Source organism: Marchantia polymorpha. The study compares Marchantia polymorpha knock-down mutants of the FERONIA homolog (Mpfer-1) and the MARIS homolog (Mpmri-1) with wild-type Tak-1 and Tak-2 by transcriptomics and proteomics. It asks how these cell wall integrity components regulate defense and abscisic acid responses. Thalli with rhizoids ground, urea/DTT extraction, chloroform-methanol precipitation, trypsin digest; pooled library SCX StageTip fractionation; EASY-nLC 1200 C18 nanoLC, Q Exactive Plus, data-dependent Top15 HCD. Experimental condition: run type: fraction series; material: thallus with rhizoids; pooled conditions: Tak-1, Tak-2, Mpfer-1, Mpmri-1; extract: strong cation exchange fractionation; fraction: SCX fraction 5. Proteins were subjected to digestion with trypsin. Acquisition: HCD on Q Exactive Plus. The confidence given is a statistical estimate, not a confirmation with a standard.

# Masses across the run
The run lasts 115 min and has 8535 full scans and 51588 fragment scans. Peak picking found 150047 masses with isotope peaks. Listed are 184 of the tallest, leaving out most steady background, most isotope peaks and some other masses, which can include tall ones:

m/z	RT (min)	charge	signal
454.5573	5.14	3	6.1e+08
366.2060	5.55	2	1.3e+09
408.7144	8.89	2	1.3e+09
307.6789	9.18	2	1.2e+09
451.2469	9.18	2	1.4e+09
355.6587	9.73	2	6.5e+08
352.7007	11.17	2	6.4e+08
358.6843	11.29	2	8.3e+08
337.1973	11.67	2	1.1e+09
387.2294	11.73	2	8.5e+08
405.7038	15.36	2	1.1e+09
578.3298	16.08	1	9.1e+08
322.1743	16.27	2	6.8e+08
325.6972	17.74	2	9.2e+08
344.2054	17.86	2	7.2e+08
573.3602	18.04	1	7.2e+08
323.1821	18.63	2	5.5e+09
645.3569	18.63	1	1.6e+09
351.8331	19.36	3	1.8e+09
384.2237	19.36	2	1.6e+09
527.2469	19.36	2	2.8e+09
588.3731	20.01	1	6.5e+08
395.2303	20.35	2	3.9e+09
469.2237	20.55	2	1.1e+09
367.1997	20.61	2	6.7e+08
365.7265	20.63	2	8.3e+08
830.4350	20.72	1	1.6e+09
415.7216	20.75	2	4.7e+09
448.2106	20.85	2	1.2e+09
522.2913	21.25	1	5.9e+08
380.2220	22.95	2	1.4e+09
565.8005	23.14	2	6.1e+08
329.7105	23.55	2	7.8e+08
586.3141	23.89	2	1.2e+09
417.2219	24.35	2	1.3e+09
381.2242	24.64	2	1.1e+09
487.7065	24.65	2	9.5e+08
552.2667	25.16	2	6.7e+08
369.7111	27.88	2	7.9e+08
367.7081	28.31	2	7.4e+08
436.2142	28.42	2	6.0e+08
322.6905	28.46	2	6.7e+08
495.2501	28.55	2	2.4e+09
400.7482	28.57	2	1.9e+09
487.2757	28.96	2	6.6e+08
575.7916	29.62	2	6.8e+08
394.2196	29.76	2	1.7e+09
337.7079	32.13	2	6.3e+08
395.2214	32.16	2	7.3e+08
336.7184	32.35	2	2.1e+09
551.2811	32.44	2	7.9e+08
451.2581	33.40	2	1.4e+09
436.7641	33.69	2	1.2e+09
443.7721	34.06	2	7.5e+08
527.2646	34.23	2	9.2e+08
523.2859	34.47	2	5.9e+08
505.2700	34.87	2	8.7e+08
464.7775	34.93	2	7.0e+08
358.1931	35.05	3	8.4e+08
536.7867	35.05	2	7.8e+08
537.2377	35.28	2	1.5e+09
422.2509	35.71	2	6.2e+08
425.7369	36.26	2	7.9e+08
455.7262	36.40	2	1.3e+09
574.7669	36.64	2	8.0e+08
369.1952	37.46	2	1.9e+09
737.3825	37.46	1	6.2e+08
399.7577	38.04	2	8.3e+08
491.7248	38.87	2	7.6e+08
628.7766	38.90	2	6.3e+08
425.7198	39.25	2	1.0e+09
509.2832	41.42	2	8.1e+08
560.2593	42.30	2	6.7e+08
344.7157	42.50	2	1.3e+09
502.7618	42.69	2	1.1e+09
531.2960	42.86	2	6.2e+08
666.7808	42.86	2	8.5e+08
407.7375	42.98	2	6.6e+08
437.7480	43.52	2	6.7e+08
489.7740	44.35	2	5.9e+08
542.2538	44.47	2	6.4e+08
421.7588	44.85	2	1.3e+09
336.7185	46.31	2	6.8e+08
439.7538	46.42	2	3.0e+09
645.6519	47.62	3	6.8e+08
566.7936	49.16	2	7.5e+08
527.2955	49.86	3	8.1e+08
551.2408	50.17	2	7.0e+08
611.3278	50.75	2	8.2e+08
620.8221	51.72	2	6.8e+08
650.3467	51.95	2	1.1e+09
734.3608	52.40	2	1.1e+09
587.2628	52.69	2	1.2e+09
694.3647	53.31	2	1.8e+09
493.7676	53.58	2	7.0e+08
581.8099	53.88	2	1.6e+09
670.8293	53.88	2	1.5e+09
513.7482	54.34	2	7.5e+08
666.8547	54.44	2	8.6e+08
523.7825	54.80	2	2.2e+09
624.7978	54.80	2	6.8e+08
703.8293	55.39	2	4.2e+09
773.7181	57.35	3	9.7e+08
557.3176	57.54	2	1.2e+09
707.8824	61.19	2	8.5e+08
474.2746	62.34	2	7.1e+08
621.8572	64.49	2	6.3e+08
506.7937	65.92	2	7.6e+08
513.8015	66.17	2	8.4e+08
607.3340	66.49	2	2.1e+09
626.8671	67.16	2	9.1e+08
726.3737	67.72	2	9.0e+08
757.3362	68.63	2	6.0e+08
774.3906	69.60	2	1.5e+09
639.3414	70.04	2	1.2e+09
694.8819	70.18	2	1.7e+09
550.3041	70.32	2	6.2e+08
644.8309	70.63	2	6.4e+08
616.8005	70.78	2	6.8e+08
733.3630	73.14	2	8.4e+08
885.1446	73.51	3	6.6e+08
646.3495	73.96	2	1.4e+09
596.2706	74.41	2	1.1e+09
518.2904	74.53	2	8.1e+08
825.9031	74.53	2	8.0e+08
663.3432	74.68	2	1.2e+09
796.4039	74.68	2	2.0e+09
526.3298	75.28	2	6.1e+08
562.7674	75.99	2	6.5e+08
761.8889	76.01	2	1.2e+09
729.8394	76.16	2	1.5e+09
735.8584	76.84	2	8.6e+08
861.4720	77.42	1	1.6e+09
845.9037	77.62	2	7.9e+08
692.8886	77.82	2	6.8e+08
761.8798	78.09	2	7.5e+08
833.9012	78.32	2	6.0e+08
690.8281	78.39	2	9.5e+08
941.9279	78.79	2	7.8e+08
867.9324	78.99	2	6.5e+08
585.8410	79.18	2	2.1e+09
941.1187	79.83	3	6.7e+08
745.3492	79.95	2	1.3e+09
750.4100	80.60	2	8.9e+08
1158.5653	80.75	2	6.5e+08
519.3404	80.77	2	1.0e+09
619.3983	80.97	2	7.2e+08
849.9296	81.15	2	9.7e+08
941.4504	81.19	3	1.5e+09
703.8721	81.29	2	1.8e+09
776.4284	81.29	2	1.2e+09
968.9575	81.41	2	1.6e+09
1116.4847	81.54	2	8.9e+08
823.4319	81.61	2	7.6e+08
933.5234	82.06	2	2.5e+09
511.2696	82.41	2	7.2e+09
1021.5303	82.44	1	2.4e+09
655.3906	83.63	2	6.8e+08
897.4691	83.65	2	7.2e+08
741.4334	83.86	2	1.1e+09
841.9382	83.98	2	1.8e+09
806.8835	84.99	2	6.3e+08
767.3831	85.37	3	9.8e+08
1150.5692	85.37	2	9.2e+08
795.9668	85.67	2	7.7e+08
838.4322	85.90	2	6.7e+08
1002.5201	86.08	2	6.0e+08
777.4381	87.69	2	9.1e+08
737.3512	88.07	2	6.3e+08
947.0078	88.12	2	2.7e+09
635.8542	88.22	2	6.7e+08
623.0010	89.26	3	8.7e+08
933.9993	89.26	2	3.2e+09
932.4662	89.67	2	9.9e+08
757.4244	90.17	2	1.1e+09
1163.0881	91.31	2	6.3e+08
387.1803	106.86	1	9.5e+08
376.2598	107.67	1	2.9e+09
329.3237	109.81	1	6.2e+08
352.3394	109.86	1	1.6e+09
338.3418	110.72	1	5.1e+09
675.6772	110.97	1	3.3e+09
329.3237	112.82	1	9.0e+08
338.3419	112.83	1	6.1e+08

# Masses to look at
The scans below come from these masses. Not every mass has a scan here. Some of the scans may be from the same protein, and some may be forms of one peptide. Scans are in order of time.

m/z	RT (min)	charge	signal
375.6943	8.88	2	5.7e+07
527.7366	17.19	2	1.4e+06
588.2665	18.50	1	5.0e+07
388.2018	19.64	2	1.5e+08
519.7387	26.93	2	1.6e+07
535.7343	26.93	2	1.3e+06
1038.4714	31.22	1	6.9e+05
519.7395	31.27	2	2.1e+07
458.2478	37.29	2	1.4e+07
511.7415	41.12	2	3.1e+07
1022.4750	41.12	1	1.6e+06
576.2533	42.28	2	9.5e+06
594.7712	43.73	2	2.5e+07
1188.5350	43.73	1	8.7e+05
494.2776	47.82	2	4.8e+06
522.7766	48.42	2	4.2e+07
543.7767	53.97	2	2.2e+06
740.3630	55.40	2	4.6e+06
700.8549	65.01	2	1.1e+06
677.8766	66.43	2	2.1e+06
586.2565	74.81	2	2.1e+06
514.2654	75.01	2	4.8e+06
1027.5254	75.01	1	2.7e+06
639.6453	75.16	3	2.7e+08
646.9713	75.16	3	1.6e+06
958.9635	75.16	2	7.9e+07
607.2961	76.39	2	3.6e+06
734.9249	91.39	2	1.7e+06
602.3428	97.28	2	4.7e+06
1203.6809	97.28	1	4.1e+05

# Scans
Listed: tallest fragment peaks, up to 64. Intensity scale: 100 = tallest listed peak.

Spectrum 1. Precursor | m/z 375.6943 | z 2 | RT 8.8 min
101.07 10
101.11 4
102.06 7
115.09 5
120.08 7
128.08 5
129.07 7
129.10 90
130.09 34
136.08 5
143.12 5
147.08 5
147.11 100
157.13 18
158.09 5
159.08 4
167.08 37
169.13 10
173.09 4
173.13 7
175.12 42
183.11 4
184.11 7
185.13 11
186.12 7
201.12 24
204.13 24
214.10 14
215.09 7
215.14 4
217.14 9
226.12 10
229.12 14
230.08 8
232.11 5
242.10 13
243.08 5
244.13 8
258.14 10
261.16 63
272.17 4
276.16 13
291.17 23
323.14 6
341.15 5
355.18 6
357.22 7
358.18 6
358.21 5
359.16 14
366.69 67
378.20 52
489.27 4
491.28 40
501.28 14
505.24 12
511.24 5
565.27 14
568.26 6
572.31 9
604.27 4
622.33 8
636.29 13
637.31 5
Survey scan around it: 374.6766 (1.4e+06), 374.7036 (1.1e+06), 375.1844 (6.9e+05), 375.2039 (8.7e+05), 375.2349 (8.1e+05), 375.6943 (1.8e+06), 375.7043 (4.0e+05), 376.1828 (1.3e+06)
Peptide candidates: {"QMLSSGK": "99%"}
From: phosphoenolpyruvate carboxylase (AXG93_2442s1010, A0A176VE82)
Labelled peaks: 101.07 = a1, 101.11 = imm(K), 129.10 = y1-18, 130.09 = y1-17, 147.11 = y1, 186.12 = y2-18, 204.13 = y2, 232.11 = a2, 242.10 = b2-18, 243.08 = b2-17, 291.17 = y3, 355.18 = b3-18, 366.69 = parent-18^2, 378.20 = y4, 491.28 = y5, 604.27 = b6, 622.33 = y6

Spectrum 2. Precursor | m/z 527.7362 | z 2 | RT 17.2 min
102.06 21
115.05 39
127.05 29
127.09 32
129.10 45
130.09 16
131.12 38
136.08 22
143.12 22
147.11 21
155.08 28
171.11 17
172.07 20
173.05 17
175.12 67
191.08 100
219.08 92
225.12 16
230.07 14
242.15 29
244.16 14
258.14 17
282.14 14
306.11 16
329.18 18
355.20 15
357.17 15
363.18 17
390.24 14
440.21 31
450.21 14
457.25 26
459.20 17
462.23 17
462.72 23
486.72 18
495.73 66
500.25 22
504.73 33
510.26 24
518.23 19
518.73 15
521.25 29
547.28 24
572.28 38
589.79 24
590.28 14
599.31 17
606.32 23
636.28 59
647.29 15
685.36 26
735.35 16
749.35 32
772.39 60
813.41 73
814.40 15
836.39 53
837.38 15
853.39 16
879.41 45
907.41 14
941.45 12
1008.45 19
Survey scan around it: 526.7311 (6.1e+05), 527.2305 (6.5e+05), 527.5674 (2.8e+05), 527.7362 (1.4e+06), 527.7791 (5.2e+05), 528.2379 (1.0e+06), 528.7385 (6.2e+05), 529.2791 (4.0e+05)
Peptide candidates: {"M(+15.99)ASIDAQM(+15.99)R": "99%"}
From: phosphoenolpyruvate carboxylase (AXG93_2442s1010, A0A176VE82)
Labelled peaks: 155.08 = b2-64, 175.12 = y1, 191.08 = a2, 219.08 = b2, 306.11 = b3, 450.21 = y3, 457.25 = y4-64, 518.73 = parent-18^2, 521.25 = y4, 572.28 = y5-64, 636.28 = y5, 685.36 = y6-64, 749.35 = y6, 772.39 = y7-64, 836.39 = y7

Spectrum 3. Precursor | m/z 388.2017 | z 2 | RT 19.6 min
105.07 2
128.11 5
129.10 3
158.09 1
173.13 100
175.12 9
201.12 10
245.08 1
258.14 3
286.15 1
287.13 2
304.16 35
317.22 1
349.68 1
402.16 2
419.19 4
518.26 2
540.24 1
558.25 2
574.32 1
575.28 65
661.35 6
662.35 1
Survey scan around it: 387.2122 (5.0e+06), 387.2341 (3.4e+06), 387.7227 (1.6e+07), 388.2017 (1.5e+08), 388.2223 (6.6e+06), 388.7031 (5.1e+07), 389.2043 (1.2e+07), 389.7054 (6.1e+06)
Peptide candidates: {"SIGVDER": "99%"}
From: phosphoenolpyruvate carboxylase (AXG93_2442s1010, A0A176VE82)
Labelled peaks: 158.09 = y1-17, 173.13 = a2, 175.12 = y1, 201.12 = b2, 245.08 = internal DE, 258.14 = b3, 286.15 = y2-18, 287.13 = y2-17, 304.16 = y2, 402.16 = y3-17, 419.19 = y3, 518.26 = y4, 558.25 = y5-17, 575.28 = y5

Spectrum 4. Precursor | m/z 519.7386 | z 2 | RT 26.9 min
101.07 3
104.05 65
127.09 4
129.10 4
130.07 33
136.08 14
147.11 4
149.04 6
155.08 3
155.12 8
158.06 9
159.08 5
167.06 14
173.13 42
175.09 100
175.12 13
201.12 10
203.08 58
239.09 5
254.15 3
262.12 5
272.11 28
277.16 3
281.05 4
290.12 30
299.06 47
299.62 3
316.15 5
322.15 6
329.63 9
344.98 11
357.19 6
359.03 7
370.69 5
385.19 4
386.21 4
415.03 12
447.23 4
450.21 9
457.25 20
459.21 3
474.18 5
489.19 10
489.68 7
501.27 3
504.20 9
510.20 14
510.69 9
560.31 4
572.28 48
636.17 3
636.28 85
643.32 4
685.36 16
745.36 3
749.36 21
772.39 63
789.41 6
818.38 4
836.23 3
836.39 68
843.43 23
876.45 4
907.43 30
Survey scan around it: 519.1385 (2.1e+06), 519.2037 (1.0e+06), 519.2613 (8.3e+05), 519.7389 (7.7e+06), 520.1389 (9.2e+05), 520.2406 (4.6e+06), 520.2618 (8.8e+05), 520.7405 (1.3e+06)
Against scan 2, the neutral mass is about 16.00 Da lighter. The peaks in common include that scan's y1, y3, y5, y6 and y7. Shifted by that mass: scan 2's b2 to 203.08, b3 to 290.12.
Peptide candidates: {"MASIDAQM(+15.99)R": "99%"}
From: phosphoenolpyruvate carboxylase (AXG93_2442s1010, A0A176VE82)
Labelled peaks: 101.07 = imm(Q), 104.05 = imm(M), 159.08 = internal AS, 173.13 = internal SI-28, 175.09 = a2, 175.12 = y1, 201.12 = internal SI, 203.08 = b2, 262.12 = a3, 272.11 = b3-18, 290.12 = b3, 316.15 = internal SID, 322.15 = y2, 385.19 = b4-18, 450.21 = y3, 457.25 = y4-64, 572.28 = y5-64, 636.28 = y5, 685.36 = y6-64, 749.36 = y6, 772.39 = y7-64, 818.38 = y7-18, 836.39 = y7, 843.43 = y8-64, 907.43 = y8

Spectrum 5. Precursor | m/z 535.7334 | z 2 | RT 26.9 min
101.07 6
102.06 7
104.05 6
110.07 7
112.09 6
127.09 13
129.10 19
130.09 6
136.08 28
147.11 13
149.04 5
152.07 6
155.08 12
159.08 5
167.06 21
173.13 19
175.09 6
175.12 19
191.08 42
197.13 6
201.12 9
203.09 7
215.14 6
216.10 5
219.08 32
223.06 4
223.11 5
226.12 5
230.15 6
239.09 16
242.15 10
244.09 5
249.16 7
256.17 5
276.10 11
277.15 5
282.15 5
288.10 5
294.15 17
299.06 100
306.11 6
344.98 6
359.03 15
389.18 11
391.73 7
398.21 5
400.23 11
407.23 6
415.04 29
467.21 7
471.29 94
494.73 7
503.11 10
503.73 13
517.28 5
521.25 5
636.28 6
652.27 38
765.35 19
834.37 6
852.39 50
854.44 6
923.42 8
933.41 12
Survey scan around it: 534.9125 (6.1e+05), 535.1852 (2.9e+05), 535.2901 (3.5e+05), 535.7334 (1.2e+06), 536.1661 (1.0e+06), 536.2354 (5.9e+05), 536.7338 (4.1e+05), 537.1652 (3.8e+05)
Relative to scan 2, the neutral mass is about 15.99 Da heavier. Shared peaks include scan 2's b2, b3 and y1. Moved by the same mass: that scan's y5 to 652.27, y6 to 765.35, y7 to 852.39.
Peptide candidates: {"M(+15.99)ASIDAQM(+31.99)R": "85%"}
From: phosphoenolpyruvate carboxylase (AXG93_2442s1010, A0A176VE82)
Labelled peaks: 101.07 = imm(Q), 104.05 = imm(M), 112.09 = imm(R-17), 155.08 = b2-64, 175.12 = y1, 191.08 = a2, 219.08 = b2, 288.10 = b3-18, 306.11 = b3, 503.73 = parent-64^2, 652.27 = y5, 765.35 = y6, 834.37 = y7-18, 852.39 = y7, 923.42 = y8

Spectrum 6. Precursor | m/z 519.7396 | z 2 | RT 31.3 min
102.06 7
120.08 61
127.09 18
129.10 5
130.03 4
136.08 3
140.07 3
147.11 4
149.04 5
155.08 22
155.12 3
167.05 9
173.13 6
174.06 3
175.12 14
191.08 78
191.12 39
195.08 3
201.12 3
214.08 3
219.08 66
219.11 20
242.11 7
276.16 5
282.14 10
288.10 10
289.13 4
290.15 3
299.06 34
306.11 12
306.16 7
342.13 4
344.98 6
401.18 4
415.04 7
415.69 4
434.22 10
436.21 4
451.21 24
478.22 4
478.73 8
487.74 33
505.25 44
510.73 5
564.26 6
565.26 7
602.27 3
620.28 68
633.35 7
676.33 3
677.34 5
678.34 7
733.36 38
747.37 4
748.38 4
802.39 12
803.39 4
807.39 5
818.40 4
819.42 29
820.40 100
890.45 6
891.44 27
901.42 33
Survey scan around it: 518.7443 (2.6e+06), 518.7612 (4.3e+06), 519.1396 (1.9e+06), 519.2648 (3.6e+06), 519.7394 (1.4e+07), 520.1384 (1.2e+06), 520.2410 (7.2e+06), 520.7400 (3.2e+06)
Compared with scan 2, this peptide measures about 15.99 Da lighter. Recurring here: scan 2's b2, b3 and y1. Moved by the same mass: scan 2's y3 to 434.22, y4 to 505.25, y5 to 620.28, y6 to 733.36, y7 to 820.40.
Peptide candidates: {"M(+15.99)ASIDAQMR": "99%"}
From: phosphoenolpyruvate carboxylase (AXG93_2442s1010, A0A176VE82)
Labelled peaks: 155.08 = b2-64, 173.13 = internal SI-28, 175.12 = y1, 191.08 = a2, 201.12 = internal SI, 219.08 = b2, 242.11 = b3-64, 288.10 = b3-18, 289.13 = y2-17, 306.11 = b3, 306.16 = y2, 401.18 = b4-18, 434.22 = y3, 487.74 = parent-64^2, 505.25 = y4, 510.73 = parent-18^2, 602.27 = y5-18, 620.28 = y5, 733.36 = y6, 802.39 = y7-18, 820.40 = y7, 891.44 = y8

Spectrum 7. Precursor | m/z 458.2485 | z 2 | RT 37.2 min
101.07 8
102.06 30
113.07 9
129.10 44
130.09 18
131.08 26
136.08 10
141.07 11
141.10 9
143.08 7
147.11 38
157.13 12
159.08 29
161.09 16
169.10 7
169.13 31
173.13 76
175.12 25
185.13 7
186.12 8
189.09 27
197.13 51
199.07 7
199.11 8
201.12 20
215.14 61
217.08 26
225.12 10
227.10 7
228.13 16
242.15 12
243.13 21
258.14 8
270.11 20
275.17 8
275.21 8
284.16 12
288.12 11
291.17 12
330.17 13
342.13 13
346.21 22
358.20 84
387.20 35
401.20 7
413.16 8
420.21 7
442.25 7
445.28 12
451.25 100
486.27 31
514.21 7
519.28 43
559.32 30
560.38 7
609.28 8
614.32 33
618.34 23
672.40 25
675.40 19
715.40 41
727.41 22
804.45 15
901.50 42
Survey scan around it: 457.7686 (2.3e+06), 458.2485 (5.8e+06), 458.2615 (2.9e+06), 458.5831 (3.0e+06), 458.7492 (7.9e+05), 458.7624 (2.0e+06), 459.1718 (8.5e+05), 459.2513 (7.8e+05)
Peptide candidates: {"TSLQVPDR": "90%"}
From: Malectin-like domain-containing protein (AXG93_1962s1620, A0A176WG82)
Labelled peaks: 101.07 = imm(Q), 161.09 = a2, 175.12 = y1, 189.09 = b2, 284.16 = b3-18, 387.20 = y3, 486.27 = y4, 614.32 = y5, 727.41 = y6
Probable co-eluting peptide: SLPVVESGK/2 at m/z 458.26, with 147.11 = y1, 201.12 = b2, 291.17 = y3, 420.21 = y4, 519.28 = y5, 618.34 = y6, 715.40 = y7

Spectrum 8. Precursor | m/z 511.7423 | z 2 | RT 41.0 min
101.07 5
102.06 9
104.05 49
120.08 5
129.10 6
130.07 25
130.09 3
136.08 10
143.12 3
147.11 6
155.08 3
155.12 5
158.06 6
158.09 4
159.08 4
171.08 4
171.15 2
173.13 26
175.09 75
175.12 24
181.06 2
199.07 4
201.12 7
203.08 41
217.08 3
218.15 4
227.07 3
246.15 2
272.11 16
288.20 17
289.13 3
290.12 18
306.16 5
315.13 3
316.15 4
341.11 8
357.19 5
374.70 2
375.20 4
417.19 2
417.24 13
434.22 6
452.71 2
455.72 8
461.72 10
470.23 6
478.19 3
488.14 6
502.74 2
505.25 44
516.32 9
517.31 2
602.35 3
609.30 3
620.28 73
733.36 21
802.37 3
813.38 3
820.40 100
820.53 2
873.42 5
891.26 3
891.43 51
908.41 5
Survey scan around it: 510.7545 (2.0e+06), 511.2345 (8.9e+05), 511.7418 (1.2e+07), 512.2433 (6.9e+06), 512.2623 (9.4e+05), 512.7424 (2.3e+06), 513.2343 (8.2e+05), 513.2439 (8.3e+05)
Compared with scan 4, the neutral mass is about 15.99 Da lighter. Recurring here: scan 4's b2, b3 and y1. Shifted by that mass: that scan's y2 to 306.16, y3 to 434.22, y5 to 620.28, y6 to 733.36, y7 to 820.40.
Peptide candidates: {"MASIDAQMR": "99%"}
From: phosphoenolpyruvate carboxylase (AXG93_2442s1010, A0A176VE82)
Labelled peaks: 101.07 = imm(Q), 104.05 = imm(M), 158.09 = y1-17, 159.08 = internal AS, 173.13 = internal SI-28, 175.09 = a2, 175.12 = y1, 201.12 = internal SI, 203.08 = b2, 272.11 = b3-18, 289.13 = y2-17, 290.12 = b3, 306.16 = y2, 315.13 = internal DAQ, 316.15 = internal SID, 417.19 = y3-17, 434.22 = y3, 502.74 = parent-18^2, 505.25 = y4, 620.28 = y5, 733.36 = y6, 820.40 = y7, 873.42 = y8-18, 891.43 = y8

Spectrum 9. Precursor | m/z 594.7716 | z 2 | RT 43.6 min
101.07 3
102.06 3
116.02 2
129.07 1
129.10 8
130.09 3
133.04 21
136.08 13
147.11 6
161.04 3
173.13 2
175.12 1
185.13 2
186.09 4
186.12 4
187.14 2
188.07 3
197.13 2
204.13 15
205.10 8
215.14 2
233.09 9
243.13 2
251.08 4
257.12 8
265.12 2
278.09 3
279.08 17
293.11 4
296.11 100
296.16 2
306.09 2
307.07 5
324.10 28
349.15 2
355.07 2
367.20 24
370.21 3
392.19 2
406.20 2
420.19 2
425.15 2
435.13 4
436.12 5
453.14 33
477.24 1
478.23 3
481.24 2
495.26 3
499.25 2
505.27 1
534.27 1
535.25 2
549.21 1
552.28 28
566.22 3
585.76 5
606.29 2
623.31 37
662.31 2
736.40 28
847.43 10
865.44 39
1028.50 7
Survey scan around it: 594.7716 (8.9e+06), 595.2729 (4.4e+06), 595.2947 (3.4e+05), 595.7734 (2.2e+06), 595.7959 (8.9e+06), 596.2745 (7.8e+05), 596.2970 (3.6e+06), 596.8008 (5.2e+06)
Peptide candidates: {"C(+57.02)YELAGQYGK": "99%"}
From: phosphoenolpyruvate carboxylase (AXG93_2442s1010, A0A176VE82)
Labelled peaks: 101.07 = imm(Q), 102.06 = imm(E), 129.07 = internal AG, 129.10 = y1-18, 130.09 = y1-17, 133.04 = a1, 136.08 = imm(Y), 147.11 = y1, 185.13 = internal LA, 186.09 = internal GQ, 186.12 = y2-18, 204.13 = y2, 215.14 = internal EL-28, 243.13 = internal EL, 257.12 = internal AGQ, 265.12 = internal YE-28, 293.11 = internal YE, 296.11 = a2, 306.09 = b2-18, 324.10 = b2, 349.15 = internal GQY, 367.20 = y3, 370.21 = internal LAGQ, 406.20 = internal YEL, 420.19 = internal AGQY, 425.15 = a3, 435.13 = b3-18, 453.14 = b3, 478.23 = y4-17, 495.26 = y4, 535.25 = y5-17, 552.28 = y5, 566.22 = b4, 585.76 = parent-18^2, 606.29 = y6-17, 623.31 = y6, 736.40 = y7, 847.43 = y8-18, 865.44 = y8, 1028.50 = y9

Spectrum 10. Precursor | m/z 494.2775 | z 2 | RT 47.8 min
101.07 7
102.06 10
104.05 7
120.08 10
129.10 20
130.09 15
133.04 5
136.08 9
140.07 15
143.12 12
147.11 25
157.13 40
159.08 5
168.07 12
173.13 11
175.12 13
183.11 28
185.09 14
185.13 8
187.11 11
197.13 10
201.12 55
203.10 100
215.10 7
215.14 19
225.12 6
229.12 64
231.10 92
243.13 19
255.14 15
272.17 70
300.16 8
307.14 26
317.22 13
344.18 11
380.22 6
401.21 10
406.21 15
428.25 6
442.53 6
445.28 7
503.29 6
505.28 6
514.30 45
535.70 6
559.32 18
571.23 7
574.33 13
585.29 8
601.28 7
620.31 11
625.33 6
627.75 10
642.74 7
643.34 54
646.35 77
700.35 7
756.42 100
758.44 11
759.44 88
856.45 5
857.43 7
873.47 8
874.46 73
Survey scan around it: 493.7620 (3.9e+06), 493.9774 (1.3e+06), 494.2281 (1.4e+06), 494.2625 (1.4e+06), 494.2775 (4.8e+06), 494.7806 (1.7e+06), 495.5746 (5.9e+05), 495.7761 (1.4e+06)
Peptide candidates: {"LDLSNQGLK": "99%"}
From: Malectin-like domain-containing protein (AXG93_1962s1620, A0A176WG82)
Labelled peaks: 101.07 = imm(Q), 129.10 = y1-18, 130.09 = y1-17, 147.11 = y1, 201.12 = a2, 229.12 = b2, 317.22 = y3, 380.22 = y7^2, 428.25 = y4-17, 445.28 = y4, 559.32 = y5, 646.35 = y6, 759.44 = y7, 856.45 = y8-18, 857.43 = y8-17, 874.46 = y8

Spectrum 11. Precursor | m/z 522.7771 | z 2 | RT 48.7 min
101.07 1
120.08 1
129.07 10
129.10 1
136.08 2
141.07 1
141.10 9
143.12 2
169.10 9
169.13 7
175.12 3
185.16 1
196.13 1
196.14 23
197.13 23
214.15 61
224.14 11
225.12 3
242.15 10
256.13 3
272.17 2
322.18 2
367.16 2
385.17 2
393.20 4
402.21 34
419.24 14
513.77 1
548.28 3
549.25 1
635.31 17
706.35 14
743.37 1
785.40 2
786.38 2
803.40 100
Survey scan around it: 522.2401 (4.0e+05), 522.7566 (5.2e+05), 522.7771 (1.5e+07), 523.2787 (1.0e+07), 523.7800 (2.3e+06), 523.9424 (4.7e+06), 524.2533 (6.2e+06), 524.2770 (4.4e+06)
Peptide candidates: {"QIPASEPFR": "99%"}
From: phosphoenolpyruvate carboxylase (AXG93_2442s1010, A0A176VE82)
Labelled peaks: 101.07 = a1, 120.08 = imm(F), 141.10 = internal PA-28, 169.10 = internal PA, 175.12 = y1, 214.15 = a2, 224.14 = b2-18, 225.12 = b2-17, 242.15 = b2, 256.13 = internal PAS, 322.18 = b3-17, 385.17 = internal PASE, 393.20 = y7-18^2, 402.21 = y7^2, 419.24 = y3, 513.77 = parent-18^2, 548.28 = y4, 635.31 = y5, 706.35 = y6, 785.40 = y7-18, 786.38 = y7-17, 803.40 = y7

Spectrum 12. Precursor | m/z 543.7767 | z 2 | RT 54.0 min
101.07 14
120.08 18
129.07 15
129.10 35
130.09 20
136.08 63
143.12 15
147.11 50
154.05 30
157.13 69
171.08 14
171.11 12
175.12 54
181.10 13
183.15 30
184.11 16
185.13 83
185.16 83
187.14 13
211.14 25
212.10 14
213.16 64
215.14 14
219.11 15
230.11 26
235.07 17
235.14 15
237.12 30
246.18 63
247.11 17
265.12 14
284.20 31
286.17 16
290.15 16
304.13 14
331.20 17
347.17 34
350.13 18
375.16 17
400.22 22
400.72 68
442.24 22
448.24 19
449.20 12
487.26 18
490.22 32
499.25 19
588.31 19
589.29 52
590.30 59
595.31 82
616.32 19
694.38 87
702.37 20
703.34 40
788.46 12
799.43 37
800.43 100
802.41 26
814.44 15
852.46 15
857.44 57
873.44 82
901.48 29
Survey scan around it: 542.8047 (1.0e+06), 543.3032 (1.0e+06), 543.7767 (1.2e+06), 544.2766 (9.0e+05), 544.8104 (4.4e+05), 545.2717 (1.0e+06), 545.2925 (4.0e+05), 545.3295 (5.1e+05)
Peptide candidates: {"AGTYVFSDVK": "99%"}
From: Amine oxidase domain-containing protein (Mp_1g11840, A0AAF6AP56)
Labelled peaks: 101.07 = a2, 120.08 = imm(F), 129.07 = b2, 129.10 = y1-18, 130.09 = y1-17, 136.08 = imm(Y), 147.11 = y1, 212.10 = b3-18, 230.11 = b3, 246.18 = y2, 350.13 = internal FSD, 375.16 = b4-18, 448.24 = y4, 449.20 = internal VFSD, 499.25 = y9-18^2, 595.31 = y5, 694.38 = y6, 857.44 = y7

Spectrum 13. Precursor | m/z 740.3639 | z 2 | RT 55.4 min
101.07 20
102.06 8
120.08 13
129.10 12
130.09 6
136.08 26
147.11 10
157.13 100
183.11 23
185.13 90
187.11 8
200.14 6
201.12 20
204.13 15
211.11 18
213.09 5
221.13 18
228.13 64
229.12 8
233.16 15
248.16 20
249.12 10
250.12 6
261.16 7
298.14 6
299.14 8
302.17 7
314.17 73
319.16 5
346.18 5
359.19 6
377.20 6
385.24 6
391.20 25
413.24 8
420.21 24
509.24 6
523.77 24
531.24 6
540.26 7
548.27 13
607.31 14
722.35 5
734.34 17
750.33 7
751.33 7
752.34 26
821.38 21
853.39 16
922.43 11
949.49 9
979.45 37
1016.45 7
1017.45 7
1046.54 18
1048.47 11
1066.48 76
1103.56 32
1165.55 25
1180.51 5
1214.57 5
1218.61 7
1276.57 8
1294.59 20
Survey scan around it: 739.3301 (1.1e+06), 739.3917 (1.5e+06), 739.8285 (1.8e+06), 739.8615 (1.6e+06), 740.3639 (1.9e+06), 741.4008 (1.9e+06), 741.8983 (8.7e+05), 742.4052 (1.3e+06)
Peptide candidates: {"AIEVSGTSWQTDGK with an M+1 precursor": "99%"}
From: C-terminal of Roc (COR) domain-containing protein (AXG93_1707s1000, A0A176W3E9)
Labelled peaks: 101.07 = imm(Q), 102.06 = imm(E), 129.10 = y1-18, 130.09 = y1-17, 147.11 = y1, 157.13 = a2, 185.13 = b2, 187.11 = y2-17, 201.12 = internal EV-28, 204.13 = y2, 211.11 = internal EV-18, 229.12 = internal EV, 314.17 = b3, 319.16 = y3, 385.24 = a4, 413.24 = b4, 420.21 = y4, 531.24 = y5-17, 548.27 = y5, 734.34 = y6, 821.38 = y7, 922.43 = y8, 979.45 = y9, 1048.47 = y10-18, 1066.48 = y10, 1165.55 = y11, 1276.57 = y12-18, 1294.59 = y12

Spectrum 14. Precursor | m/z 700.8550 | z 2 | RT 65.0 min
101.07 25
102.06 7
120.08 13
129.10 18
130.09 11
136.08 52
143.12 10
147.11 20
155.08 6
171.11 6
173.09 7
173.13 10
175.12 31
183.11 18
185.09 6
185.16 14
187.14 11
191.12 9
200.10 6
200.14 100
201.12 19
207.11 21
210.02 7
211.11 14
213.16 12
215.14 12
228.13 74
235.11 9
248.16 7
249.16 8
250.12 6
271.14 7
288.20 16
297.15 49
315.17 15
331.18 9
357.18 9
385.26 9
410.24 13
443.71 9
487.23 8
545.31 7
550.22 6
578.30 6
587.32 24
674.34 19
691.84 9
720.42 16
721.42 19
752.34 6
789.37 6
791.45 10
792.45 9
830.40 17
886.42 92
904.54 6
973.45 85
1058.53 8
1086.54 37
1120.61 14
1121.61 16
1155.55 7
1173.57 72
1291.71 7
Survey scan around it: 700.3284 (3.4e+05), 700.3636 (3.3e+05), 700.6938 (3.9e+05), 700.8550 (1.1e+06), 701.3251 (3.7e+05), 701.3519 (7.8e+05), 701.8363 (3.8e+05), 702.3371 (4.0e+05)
Peptide candidates: {"NLSLSPDEELQR": "99%"}
From: Uncharacterized protein (AXG93_4804s1050, A0A176VM99)
Labelled peaks: 101.07 = imm(Q), 102.06 = imm(E), 173.13 = internal LS-28, 175.12 = y1, 183.11 = internal LS-18, 185.09 = internal SP, 200.14 = a2, 201.12 = internal LS, 211.11 = b2-17, 228.13 = b2, 297.15 = b3-18, 315.17 = b3, 410.24 = b4-18, 443.71 = y7^2, 487.23 = y8^2, 545.31 = y4, 674.34 = y5, 691.84 = parent-18^2, 789.37 = y6, 886.42 = y7, 973.45 = y8, 1086.54 = y9, 1155.55 = y10-18, 1173.57 = y10

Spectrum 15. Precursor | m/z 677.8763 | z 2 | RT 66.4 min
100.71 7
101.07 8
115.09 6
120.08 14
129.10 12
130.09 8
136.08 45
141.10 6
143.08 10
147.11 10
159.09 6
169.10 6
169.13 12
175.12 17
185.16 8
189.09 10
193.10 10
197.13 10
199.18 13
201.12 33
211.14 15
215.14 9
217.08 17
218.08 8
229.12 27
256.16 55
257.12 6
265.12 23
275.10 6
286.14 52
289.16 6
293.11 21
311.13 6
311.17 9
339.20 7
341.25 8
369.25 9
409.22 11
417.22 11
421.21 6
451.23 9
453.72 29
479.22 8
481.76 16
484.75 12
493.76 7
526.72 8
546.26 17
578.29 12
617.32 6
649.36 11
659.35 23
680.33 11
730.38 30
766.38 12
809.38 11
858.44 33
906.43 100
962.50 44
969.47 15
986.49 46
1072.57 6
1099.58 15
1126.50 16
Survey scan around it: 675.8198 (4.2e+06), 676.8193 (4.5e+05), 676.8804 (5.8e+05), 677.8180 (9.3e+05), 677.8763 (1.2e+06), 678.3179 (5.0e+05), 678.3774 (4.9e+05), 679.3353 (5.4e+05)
Peptide candidates: {"AALIQQALEQNR": "99%"}
From: C-terminal of Roc (COR) domain-containing protein (AXG93_1707s1000, A0A176W3E9)
Labelled peaks: 101.07 = imm(Q), 115.09 = a2, 143.08 = b2, 175.12 = y1, 256.16 = b3, 289.16 = y2, 341.25 = a4, 369.25 = b4, 417.22 = y3, 421.21 = y7-17^2, 484.75 = y8-18^2, 493.76 = y8^2, 546.26 = y4, 659.35 = y5, 730.38 = y6, 858.44 = y7, 969.47 = y8-17, 986.49 = y8, 1099.58 = y9
Probable co-eluting peptide: DIGYPEGVDAYR/2 at m/z 677.82, with 229.12 = b2, 286.14 = b3, 409.22 = y3, 680.33 = y6, 809.38 = y7, 906.43 = y8

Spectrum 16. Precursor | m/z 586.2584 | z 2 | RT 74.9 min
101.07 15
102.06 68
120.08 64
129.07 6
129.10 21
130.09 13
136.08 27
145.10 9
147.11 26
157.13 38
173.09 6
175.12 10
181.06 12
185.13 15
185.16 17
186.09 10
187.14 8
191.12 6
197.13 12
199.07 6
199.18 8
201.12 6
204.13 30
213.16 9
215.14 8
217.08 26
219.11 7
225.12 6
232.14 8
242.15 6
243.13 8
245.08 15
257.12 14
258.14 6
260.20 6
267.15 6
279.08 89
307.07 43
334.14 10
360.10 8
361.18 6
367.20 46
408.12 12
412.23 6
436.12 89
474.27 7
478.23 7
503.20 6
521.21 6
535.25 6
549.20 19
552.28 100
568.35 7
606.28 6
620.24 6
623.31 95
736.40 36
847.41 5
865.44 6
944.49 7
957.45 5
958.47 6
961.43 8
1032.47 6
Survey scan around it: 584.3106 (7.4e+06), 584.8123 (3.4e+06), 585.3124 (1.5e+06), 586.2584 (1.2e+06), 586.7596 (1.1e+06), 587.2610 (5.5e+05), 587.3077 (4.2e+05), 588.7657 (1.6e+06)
Compared with scan 9, the neutral mass is about 17.03 Da lighter. Shared peaks include scan 9's y1, y2, y3, y5, y6, y7 and y8. Shifted by that mass: that scan's b2 to 307.07, b3 to 436.12, b4 to 549.20.
Peptide candidates: {"C(+39.99)YELAGQYGK": "75%"}
From: phosphoenolpyruvate carboxylase (AXG93_2442s1010, A0A176VE82), if the peptide is right
Labelled peaks: 101.07 = imm(Q), 102.06 = imm(E), 129.07 = internal AG, 129.10 = y1-18, 130.09 = y1-17, 136.08 = imm(Y), 147.11 = y1, 157.13 = internal LA-28, 185.13 = internal LA, 186.09 = internal GQ, 204.13 = y2, 215.14 = internal EL-28, 225.12 = internal EL-18, 242.15 = internal LAG, 243.13 = internal EL, 257.12 = internal AGQ, 279.08 = a2, 307.07 = b2, 367.20 = y3, 408.12 = a3, 436.12 = b3, 478.23 = y4-17, 521.21 = a4, 535.25 = y5-17, 549.20 = b4, 552.28 = y5, 606.28 = y6-17, 620.24 = b5, 623.31 = y6, 736.40 = y7, 865.44 = y8

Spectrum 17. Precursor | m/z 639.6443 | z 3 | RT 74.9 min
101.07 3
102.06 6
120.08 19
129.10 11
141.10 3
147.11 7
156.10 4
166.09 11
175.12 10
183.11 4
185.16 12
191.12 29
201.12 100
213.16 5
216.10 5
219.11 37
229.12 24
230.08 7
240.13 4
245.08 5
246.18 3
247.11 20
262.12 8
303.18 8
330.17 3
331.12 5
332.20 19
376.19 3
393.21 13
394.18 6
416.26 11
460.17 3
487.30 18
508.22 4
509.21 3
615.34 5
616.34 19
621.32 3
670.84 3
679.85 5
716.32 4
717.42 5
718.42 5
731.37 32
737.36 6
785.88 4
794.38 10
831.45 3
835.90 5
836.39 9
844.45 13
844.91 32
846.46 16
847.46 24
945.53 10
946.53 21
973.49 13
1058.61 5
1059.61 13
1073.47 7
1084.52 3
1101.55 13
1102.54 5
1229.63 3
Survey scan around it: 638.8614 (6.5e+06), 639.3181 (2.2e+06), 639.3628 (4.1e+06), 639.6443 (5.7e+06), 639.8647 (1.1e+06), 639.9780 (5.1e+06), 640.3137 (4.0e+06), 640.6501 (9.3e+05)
Peptide candidates: {"DITNDEKQELDEALQR": "99%"}
From: phosphoenolpyruvate carboxylase (AXG93_2442s1010, A0A176VE82)
Labelled peaks: 101.07 = imm(Q), 102.06 = imm(E), 175.12 = y1, 201.12 = a2, 216.10 = internal TN, 229.12 = b2, 245.08 = internal DE, 303.18 = y2, 330.17 = b3, 331.12 = internal TND, 416.26 = y3, 460.17 = internal TNDE, 487.30 = y4, 616.34 = y5, 670.84 = y11-18^2, 679.85 = y11^2, 731.37 = y6, 737.36 = y12^2, 785.88 = y13-17^2, 794.38 = y13^2, 835.90 = y14-18^2, 836.39 = y14-17^2, 844.45 = y7, 844.91 = y14^2, 973.49 = y8, 1073.47 = b9, 1084.52 = y9-17, 1101.55 = y9
Probable co-eluting peptide: AFLVEEQTIVK/2 at m/z 638.86, with 147.11 = y1, 219.11 = b2, 246.18 = y2, 332.20 = b3, 717.42 = y6, 846.46 = y7, 945.53 = y8, 1058.61 = y9

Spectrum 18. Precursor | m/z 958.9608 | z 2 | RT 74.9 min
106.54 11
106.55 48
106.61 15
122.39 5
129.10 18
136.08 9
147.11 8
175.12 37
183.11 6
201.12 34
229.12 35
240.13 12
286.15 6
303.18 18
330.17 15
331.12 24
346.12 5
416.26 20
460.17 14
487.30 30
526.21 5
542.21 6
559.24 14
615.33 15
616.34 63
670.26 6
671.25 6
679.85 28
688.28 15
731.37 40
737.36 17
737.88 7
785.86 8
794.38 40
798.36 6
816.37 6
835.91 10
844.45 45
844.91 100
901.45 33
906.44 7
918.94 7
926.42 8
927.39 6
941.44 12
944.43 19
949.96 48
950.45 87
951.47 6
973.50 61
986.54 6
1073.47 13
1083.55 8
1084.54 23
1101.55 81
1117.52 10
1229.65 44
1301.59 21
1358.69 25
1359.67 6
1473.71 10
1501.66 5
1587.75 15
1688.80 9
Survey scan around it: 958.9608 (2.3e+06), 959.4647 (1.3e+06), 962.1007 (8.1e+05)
The same neutral mass as scan 17, at another charge and at about the same time. Recurring here: that scan's y6, y7, y8, y9, y11^2, y12^2, y13^2 and y14^2.
Peptide candidates: {"DITNDEKQELDEALQR": "99%"}
From: phosphoenolpyruvate carboxylase (AXG93_2442s1010, A0A176VE82)
Labelled peaks: 175.12 = y1, 201.12 = a2, 229.12 = b2, 286.15 = y2-17, 303.18 = y2, 330.17 = b3, 331.12 = internal TND, 416.26 = y3, 460.17 = internal TNDE, 487.30 = y4, 542.21 = b5-17, 559.24 = b5, 615.33 = y10^2, 616.34 = y5, 670.26 = b6-18, 671.25 = b6-17, 679.85 = y11^2, 688.28 = b6, 731.37 = y6, 737.36 = y12^2, 785.86 = y13-17^2, 794.38 = y13^2, 798.36 = b7-18, 816.37 = b7, 835.91 = y14-18^2, 844.45 = y7, 844.91 = y14^2, 901.45 = y15^2, 926.42 = b8-18, 944.43 = b8, 949.96 = parent-18^2, 950.45 = parent-17^2, 973.50 = y8, 1073.47 = b9, 1083.55 = y9-18, 1084.54 = y9-17, 1101.55 = y9, 1229.65 = y10, 1301.59 = b11, 1358.69 = y11, 1473.71 = y12, 1501.66 = b13, 1587.75 = y13, 1688.80 = y14

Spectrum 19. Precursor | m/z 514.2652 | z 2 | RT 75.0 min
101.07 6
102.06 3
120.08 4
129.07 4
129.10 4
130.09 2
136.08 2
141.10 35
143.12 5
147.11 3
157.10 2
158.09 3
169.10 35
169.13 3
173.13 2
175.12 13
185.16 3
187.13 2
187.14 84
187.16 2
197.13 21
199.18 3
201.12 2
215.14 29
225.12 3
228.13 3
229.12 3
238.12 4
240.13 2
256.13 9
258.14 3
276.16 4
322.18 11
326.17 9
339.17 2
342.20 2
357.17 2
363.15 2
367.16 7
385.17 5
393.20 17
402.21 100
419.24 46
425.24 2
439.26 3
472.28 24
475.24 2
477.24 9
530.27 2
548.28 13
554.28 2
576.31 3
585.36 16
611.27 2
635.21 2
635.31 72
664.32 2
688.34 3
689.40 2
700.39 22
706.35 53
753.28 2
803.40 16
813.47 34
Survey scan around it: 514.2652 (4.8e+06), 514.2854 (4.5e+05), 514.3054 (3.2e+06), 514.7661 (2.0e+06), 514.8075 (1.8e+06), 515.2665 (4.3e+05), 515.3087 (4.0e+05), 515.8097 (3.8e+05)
Compared with scan 11, this peptide measures about 17.02 Da lighter. Shared peaks include that scan's y1, y3, y4, y5, y7 and y7^2. Moved by the same mass: that scan's b2 to 225.12.
Peptide candidates: {"(-17.03)-QIPASEPFR": "99%"}
From: phosphoenolpyruvate carboxylase (AXG93_2442s1010, A0A176VE82)
Labelled peaks: 101.07 = imm(Q), 102.06 = imm(E), 120.08 = imm(F), 141.10 = internal PA-28, 158.09 = y1-17, 169.10 = internal PA, 175.12 = y1, 197.13 = a2, 225.12 = b2, 238.12 = internal PAS-18, 256.13 = internal PAS, 322.18 = b3, 385.17 = internal PASE, 393.20 = y7-18^2, 402.21 = y7^2, 419.24 = y3, 530.27 = y4-18, 548.28 = y4, 635.31 = y5, 803.40 = y7
Probable co-eluting peptide: TLIDLPVEK/2 at m/z 514.31, with 147.11 = y1, 215.14 = b2, 276.16 = y2, 472.28 = y4, 585.36 = y5, 700.39 = y6, 813.47 = y7

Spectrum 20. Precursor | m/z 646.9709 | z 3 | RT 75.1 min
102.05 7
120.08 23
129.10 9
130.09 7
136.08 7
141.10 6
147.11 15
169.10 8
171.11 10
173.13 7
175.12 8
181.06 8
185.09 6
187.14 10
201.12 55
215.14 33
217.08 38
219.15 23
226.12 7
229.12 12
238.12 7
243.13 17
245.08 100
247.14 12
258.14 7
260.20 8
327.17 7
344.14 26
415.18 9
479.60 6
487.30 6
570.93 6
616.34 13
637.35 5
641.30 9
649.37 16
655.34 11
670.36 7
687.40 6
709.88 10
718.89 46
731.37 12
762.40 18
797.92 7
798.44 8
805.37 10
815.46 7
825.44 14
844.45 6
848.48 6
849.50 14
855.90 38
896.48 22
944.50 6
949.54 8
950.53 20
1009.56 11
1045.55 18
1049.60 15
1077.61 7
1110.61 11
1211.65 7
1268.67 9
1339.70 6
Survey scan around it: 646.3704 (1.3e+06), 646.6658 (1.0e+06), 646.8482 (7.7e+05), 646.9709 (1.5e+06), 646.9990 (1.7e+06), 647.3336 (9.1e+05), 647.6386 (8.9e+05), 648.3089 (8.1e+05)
Peptide candidates: {"DITNDEKQELDEALQR with a sodium ion in place of a proton (+21.982 Da); the site is not settled": "40%"}
From: phosphoenolpyruvate carboxylase (AXG93_2442s1010, A0A176VE82), if the peptide is right
Labelled peaks: 102.05 = imm(E), 175.12 = y1, 201.12 = a2, 229.12 = b2, 487.30 = y4, 570.93 = y14^3, 616.34 = y5, 641.30 = parent-17^3, 731.37 = y6, 805.37 = y13^2, 844.45 = y7, 855.90 = y14^2

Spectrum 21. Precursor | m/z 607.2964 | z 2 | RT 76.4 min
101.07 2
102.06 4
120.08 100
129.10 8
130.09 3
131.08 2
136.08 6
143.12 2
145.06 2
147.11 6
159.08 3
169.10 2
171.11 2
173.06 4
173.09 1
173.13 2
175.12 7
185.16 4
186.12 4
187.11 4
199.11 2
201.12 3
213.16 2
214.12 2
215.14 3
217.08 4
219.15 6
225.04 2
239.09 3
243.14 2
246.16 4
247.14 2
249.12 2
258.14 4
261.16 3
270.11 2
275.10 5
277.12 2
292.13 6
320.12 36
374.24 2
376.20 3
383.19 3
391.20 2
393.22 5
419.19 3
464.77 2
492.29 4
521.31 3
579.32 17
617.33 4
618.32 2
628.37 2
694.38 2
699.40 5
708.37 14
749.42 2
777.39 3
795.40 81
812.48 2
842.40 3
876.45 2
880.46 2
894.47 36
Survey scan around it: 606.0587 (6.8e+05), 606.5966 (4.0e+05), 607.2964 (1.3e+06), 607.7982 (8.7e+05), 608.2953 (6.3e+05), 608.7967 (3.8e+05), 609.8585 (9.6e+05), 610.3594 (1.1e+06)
Peptide candidates: {"DGFVSESVFAR": "99%"}
From: C-terminal of Roc (COR) domain-containing protein (AXG93_1707s1000, A0A176W3E9)
Labelled peaks: 102.06 = imm(E), 120.08 = imm(F), 145.06 = a2, 169.10 = internal VS-18, 173.06 = b2, 175.12 = y1, 187.11 = internal VS, 217.08 = internal SE, 219.15 = internal FV-28, 246.16 = y2, 247.14 = internal FV, 292.13 = a3, 320.12 = b3, 376.20 = y3-17, 391.20 = a4, 393.22 = y3, 419.19 = b4, 492.29 = y4, 579.32 = y5, 708.37 = y6, 777.39 = y7-18, 795.40 = y7, 876.45 = y8-18, 894.47 = y8
Probable co-eluting peptide: DENNKPTDGVDIFLGGK/3 at m/z 606.97, with 147.11 = y1, 261.16 = y3, 374.24 = y4, 521.31 = y5, 749.42 = y7

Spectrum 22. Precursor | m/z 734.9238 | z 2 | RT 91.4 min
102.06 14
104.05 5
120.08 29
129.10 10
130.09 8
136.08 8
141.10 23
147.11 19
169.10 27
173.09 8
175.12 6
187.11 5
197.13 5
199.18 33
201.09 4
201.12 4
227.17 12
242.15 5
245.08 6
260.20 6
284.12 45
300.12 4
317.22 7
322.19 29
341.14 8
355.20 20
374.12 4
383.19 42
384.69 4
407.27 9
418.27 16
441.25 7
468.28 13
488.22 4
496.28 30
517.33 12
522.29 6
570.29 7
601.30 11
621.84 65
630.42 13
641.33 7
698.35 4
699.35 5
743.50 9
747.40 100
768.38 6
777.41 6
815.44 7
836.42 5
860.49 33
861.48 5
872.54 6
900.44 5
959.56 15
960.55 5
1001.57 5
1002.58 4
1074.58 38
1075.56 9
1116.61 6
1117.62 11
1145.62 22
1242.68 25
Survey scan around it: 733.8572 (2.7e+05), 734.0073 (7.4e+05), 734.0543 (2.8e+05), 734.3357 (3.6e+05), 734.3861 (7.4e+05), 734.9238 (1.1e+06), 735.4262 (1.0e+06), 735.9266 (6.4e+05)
Peptide candidates: {"LLPADVLPQDFLK": "99%"}
From: Amine oxidase domain-containing protein (Mp_1g11840, A0AAF6AP56)
Labelled peaks: 120.08 = imm(F), 129.10 = y1-18, 130.09 = y1-17, 141.10 = internal PA-28, 147.11 = y1, 169.10 = internal PA, 199.18 = a2, 227.17 = b2, 260.20 = y2, 284.12 = internal PAD, 341.14 = internal PQD, 383.19 = internal PADV, 407.27 = y3, 488.22 = internal PQDF, 496.28 = internal PADVL, 522.29 = y4, 601.30 = internal PQDFL, 621.84 = y11^2, 747.40 = y6, 860.49 = y7, 959.56 = y8, 1074.58 = y9, 1145.62 = y10, 1242.68 = y11

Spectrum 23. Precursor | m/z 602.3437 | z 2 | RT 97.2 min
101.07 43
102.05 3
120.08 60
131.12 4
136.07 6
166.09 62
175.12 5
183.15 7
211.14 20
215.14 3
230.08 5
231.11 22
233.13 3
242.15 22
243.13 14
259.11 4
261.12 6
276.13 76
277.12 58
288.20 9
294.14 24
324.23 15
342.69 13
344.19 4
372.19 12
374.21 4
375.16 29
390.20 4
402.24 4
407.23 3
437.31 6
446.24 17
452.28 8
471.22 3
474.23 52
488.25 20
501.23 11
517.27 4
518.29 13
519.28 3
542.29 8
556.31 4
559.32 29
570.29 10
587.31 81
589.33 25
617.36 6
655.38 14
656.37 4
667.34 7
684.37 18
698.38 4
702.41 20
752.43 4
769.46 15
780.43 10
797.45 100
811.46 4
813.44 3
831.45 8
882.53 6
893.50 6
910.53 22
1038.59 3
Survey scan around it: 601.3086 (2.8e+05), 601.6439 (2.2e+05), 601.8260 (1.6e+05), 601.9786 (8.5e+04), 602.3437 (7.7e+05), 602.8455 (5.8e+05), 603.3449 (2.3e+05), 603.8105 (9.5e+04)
Peptide candidates: {"LPYNVPLIQF": "99%"}
From: phosphoenolpyruvate carboxylase (AXG93_2442s1010, A0A176VE82)
Labelled peaks: 101.07 = imm(Q), 120.08 = imm(F), 136.07 = imm(Y), 166.09 = y1, 183.15 = a2, 211.14 = b2, 233.13 = internal PY-28, 242.15 = internal IQ, 261.12 = internal PY, 276.13 = y2-18, 277.12 = y2-17, 294.14 = y2, 324.23 = internal PLI, 374.21 = b3, 375.16 = internal PYN, 390.20 = y3-17, 407.23 = y3, 452.28 = internal PLIQ, 471.22 = b4-17, 474.23 = internal PYNV, 488.25 = b4, 559.32 = a5, 570.29 = b5-17, 587.31 = b5, 617.36 = y5, 656.37 = a6, 667.34 = b6-17, 684.37 = b6, 769.46 = a7, 780.43 = b7-17, 797.45 = b7, 813.44 = y7-17, 882.53 = a8, 893.50 = b8-17, 910.53 = b8, 1038.59 = b9

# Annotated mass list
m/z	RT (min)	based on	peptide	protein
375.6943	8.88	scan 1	QMLSSGK	phosphoenolpyruvate carboxylase (A0A176VE82)
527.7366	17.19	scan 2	M(+15.99)ASIDAQM(+15.99)R	phosphoenolpyruvate carboxylase (A0A176VE82)
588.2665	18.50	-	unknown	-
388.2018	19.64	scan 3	SIGVDER	phosphoenolpyruvate carboxylase (A0A176VE82)
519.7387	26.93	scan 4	MASIDAQM(+15.99)R	phosphoenolpyruvate carboxylase (A0A176VE82)
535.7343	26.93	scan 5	M(+15.99)ASIDAQM(+31.99)R	phosphoenolpyruvate carboxylase (A0A176VE82)
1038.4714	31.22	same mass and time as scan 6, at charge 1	M(+15.99)ASIDAQMR	phosphoenolpyruvate carboxylase (A0A176VE82)
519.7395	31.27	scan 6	M(+15.99)ASIDAQMR	phosphoenolpyruvate carboxylase (A0A176VE82)
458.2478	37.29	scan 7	TSLQVPDR	Malectin-like domain-containing protein (A0A176WG82)
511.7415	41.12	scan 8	MASIDAQMR	phosphoenolpyruvate carboxylase (A0A176VE82)
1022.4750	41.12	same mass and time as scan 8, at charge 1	MASIDAQMR	phosphoenolpyruvate carboxylase (A0A176VE82)
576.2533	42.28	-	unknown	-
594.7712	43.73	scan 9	C(+57.02)YELAGQYGK	phosphoenolpyruvate carboxylase (A0A176VE82)
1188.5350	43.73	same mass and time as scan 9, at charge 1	C(+57.02)YELAGQYGK	phosphoenolpyruvate carboxylase (A0A176VE82)
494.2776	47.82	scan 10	LDLSNQGLK	Malectin-like domain-containing protein (A0A176WG82)
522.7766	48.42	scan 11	QIPASEPFR	phosphoenolpyruvate carboxylase (A0A176VE82)
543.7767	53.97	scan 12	AGTYVFSDVK	Amine oxidase domain-containing protein (A0AAF6AP56)
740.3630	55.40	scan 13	AIEVSGTSWQTDGK with an M+1 precursor	C-terminal of Roc (COR) domain-containing protein (A0A176W3E9)
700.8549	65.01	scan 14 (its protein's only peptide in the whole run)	NLSLSPDEELQR	Uncharacterized protein (A0A176VM99) (rests on one peptide)
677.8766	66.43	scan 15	AALIQQALEQNR	C-terminal of Roc (COR) domain-containing protein (A0A176W3E9)
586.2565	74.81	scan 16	C(+39.99)YELAGQYGK (uncertain)	phosphoenolpyruvate carboxylase (A0A176VE82), if the peptide is right
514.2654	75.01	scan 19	(-17.03)-QIPASEPFR	phosphoenolpyruvate carboxylase (A0A176VE82)
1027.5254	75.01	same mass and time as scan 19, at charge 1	(-17.03)-QIPASEPFR	phosphoenolpyruvate carboxylase (A0A176VE82)
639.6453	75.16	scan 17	DITNDEKQELDEALQR	phosphoenolpyruvate carboxylase (A0A176VE82)
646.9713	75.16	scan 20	DITNDEKQELDEALQR with a sodium ion in place of a proton (+21.982 Da); the site is not settled (only a guess)	phosphoenolpyruvate carboxylase (A0A176VE82), if the peptide is right
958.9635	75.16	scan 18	DITNDEKQELDEALQR	phosphoenolpyruvate carboxylase (A0A176VE82)
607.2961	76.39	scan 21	DGFVSESVFAR	C-terminal of Roc (COR) domain-containing protein (A0A176W3E9)
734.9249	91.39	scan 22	LLPADVLPQDFLK	Amine oxidase domain-containing protein (A0AAF6AP56)
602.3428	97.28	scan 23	LPYNVPLIQF	phosphoenolpyruvate carboxylase (A0A176VE82)
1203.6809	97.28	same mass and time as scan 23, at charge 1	LPYNVPLIQF	phosphoenolpyruvate carboxylase (A0A176VE82)

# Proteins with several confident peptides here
- Scans 1, 2, 3, 4, 5, 6, 8, 9, 11, 17, 18, 19 and 23: 7 peptides of phosphoenolpyruvate carboxylase (AXG93_2442s1010, A0A176VE82). These scans cover residues 276-284, 327-336, 469-484, 534-550, 628-636 and 655-661 of its 1279 residues. Scans 16 and 20 may belong here too.
- Scans 7 and 10: 2 peptides of Malectin-like domain-containing protein (AXG93_1962s1620, A0A176WG82). These scans cover residues 426-433 and 468-476 of its 673 residues.
- Scans 12 and 22: 2 peptides of Amine oxidase domain-containing protein (Mp_1g11840, A0AAF6AP56). These scans cover residues 24-33 and 357-369 of its 585 residues.
- Scans 13, 15 and 21: 3 peptides of C-terminal of Roc (COR) domain-containing protein (AXG93_1707s1000, A0A176W3E9). These scans cover residues 12-37 and 148-158 of its 630 residues.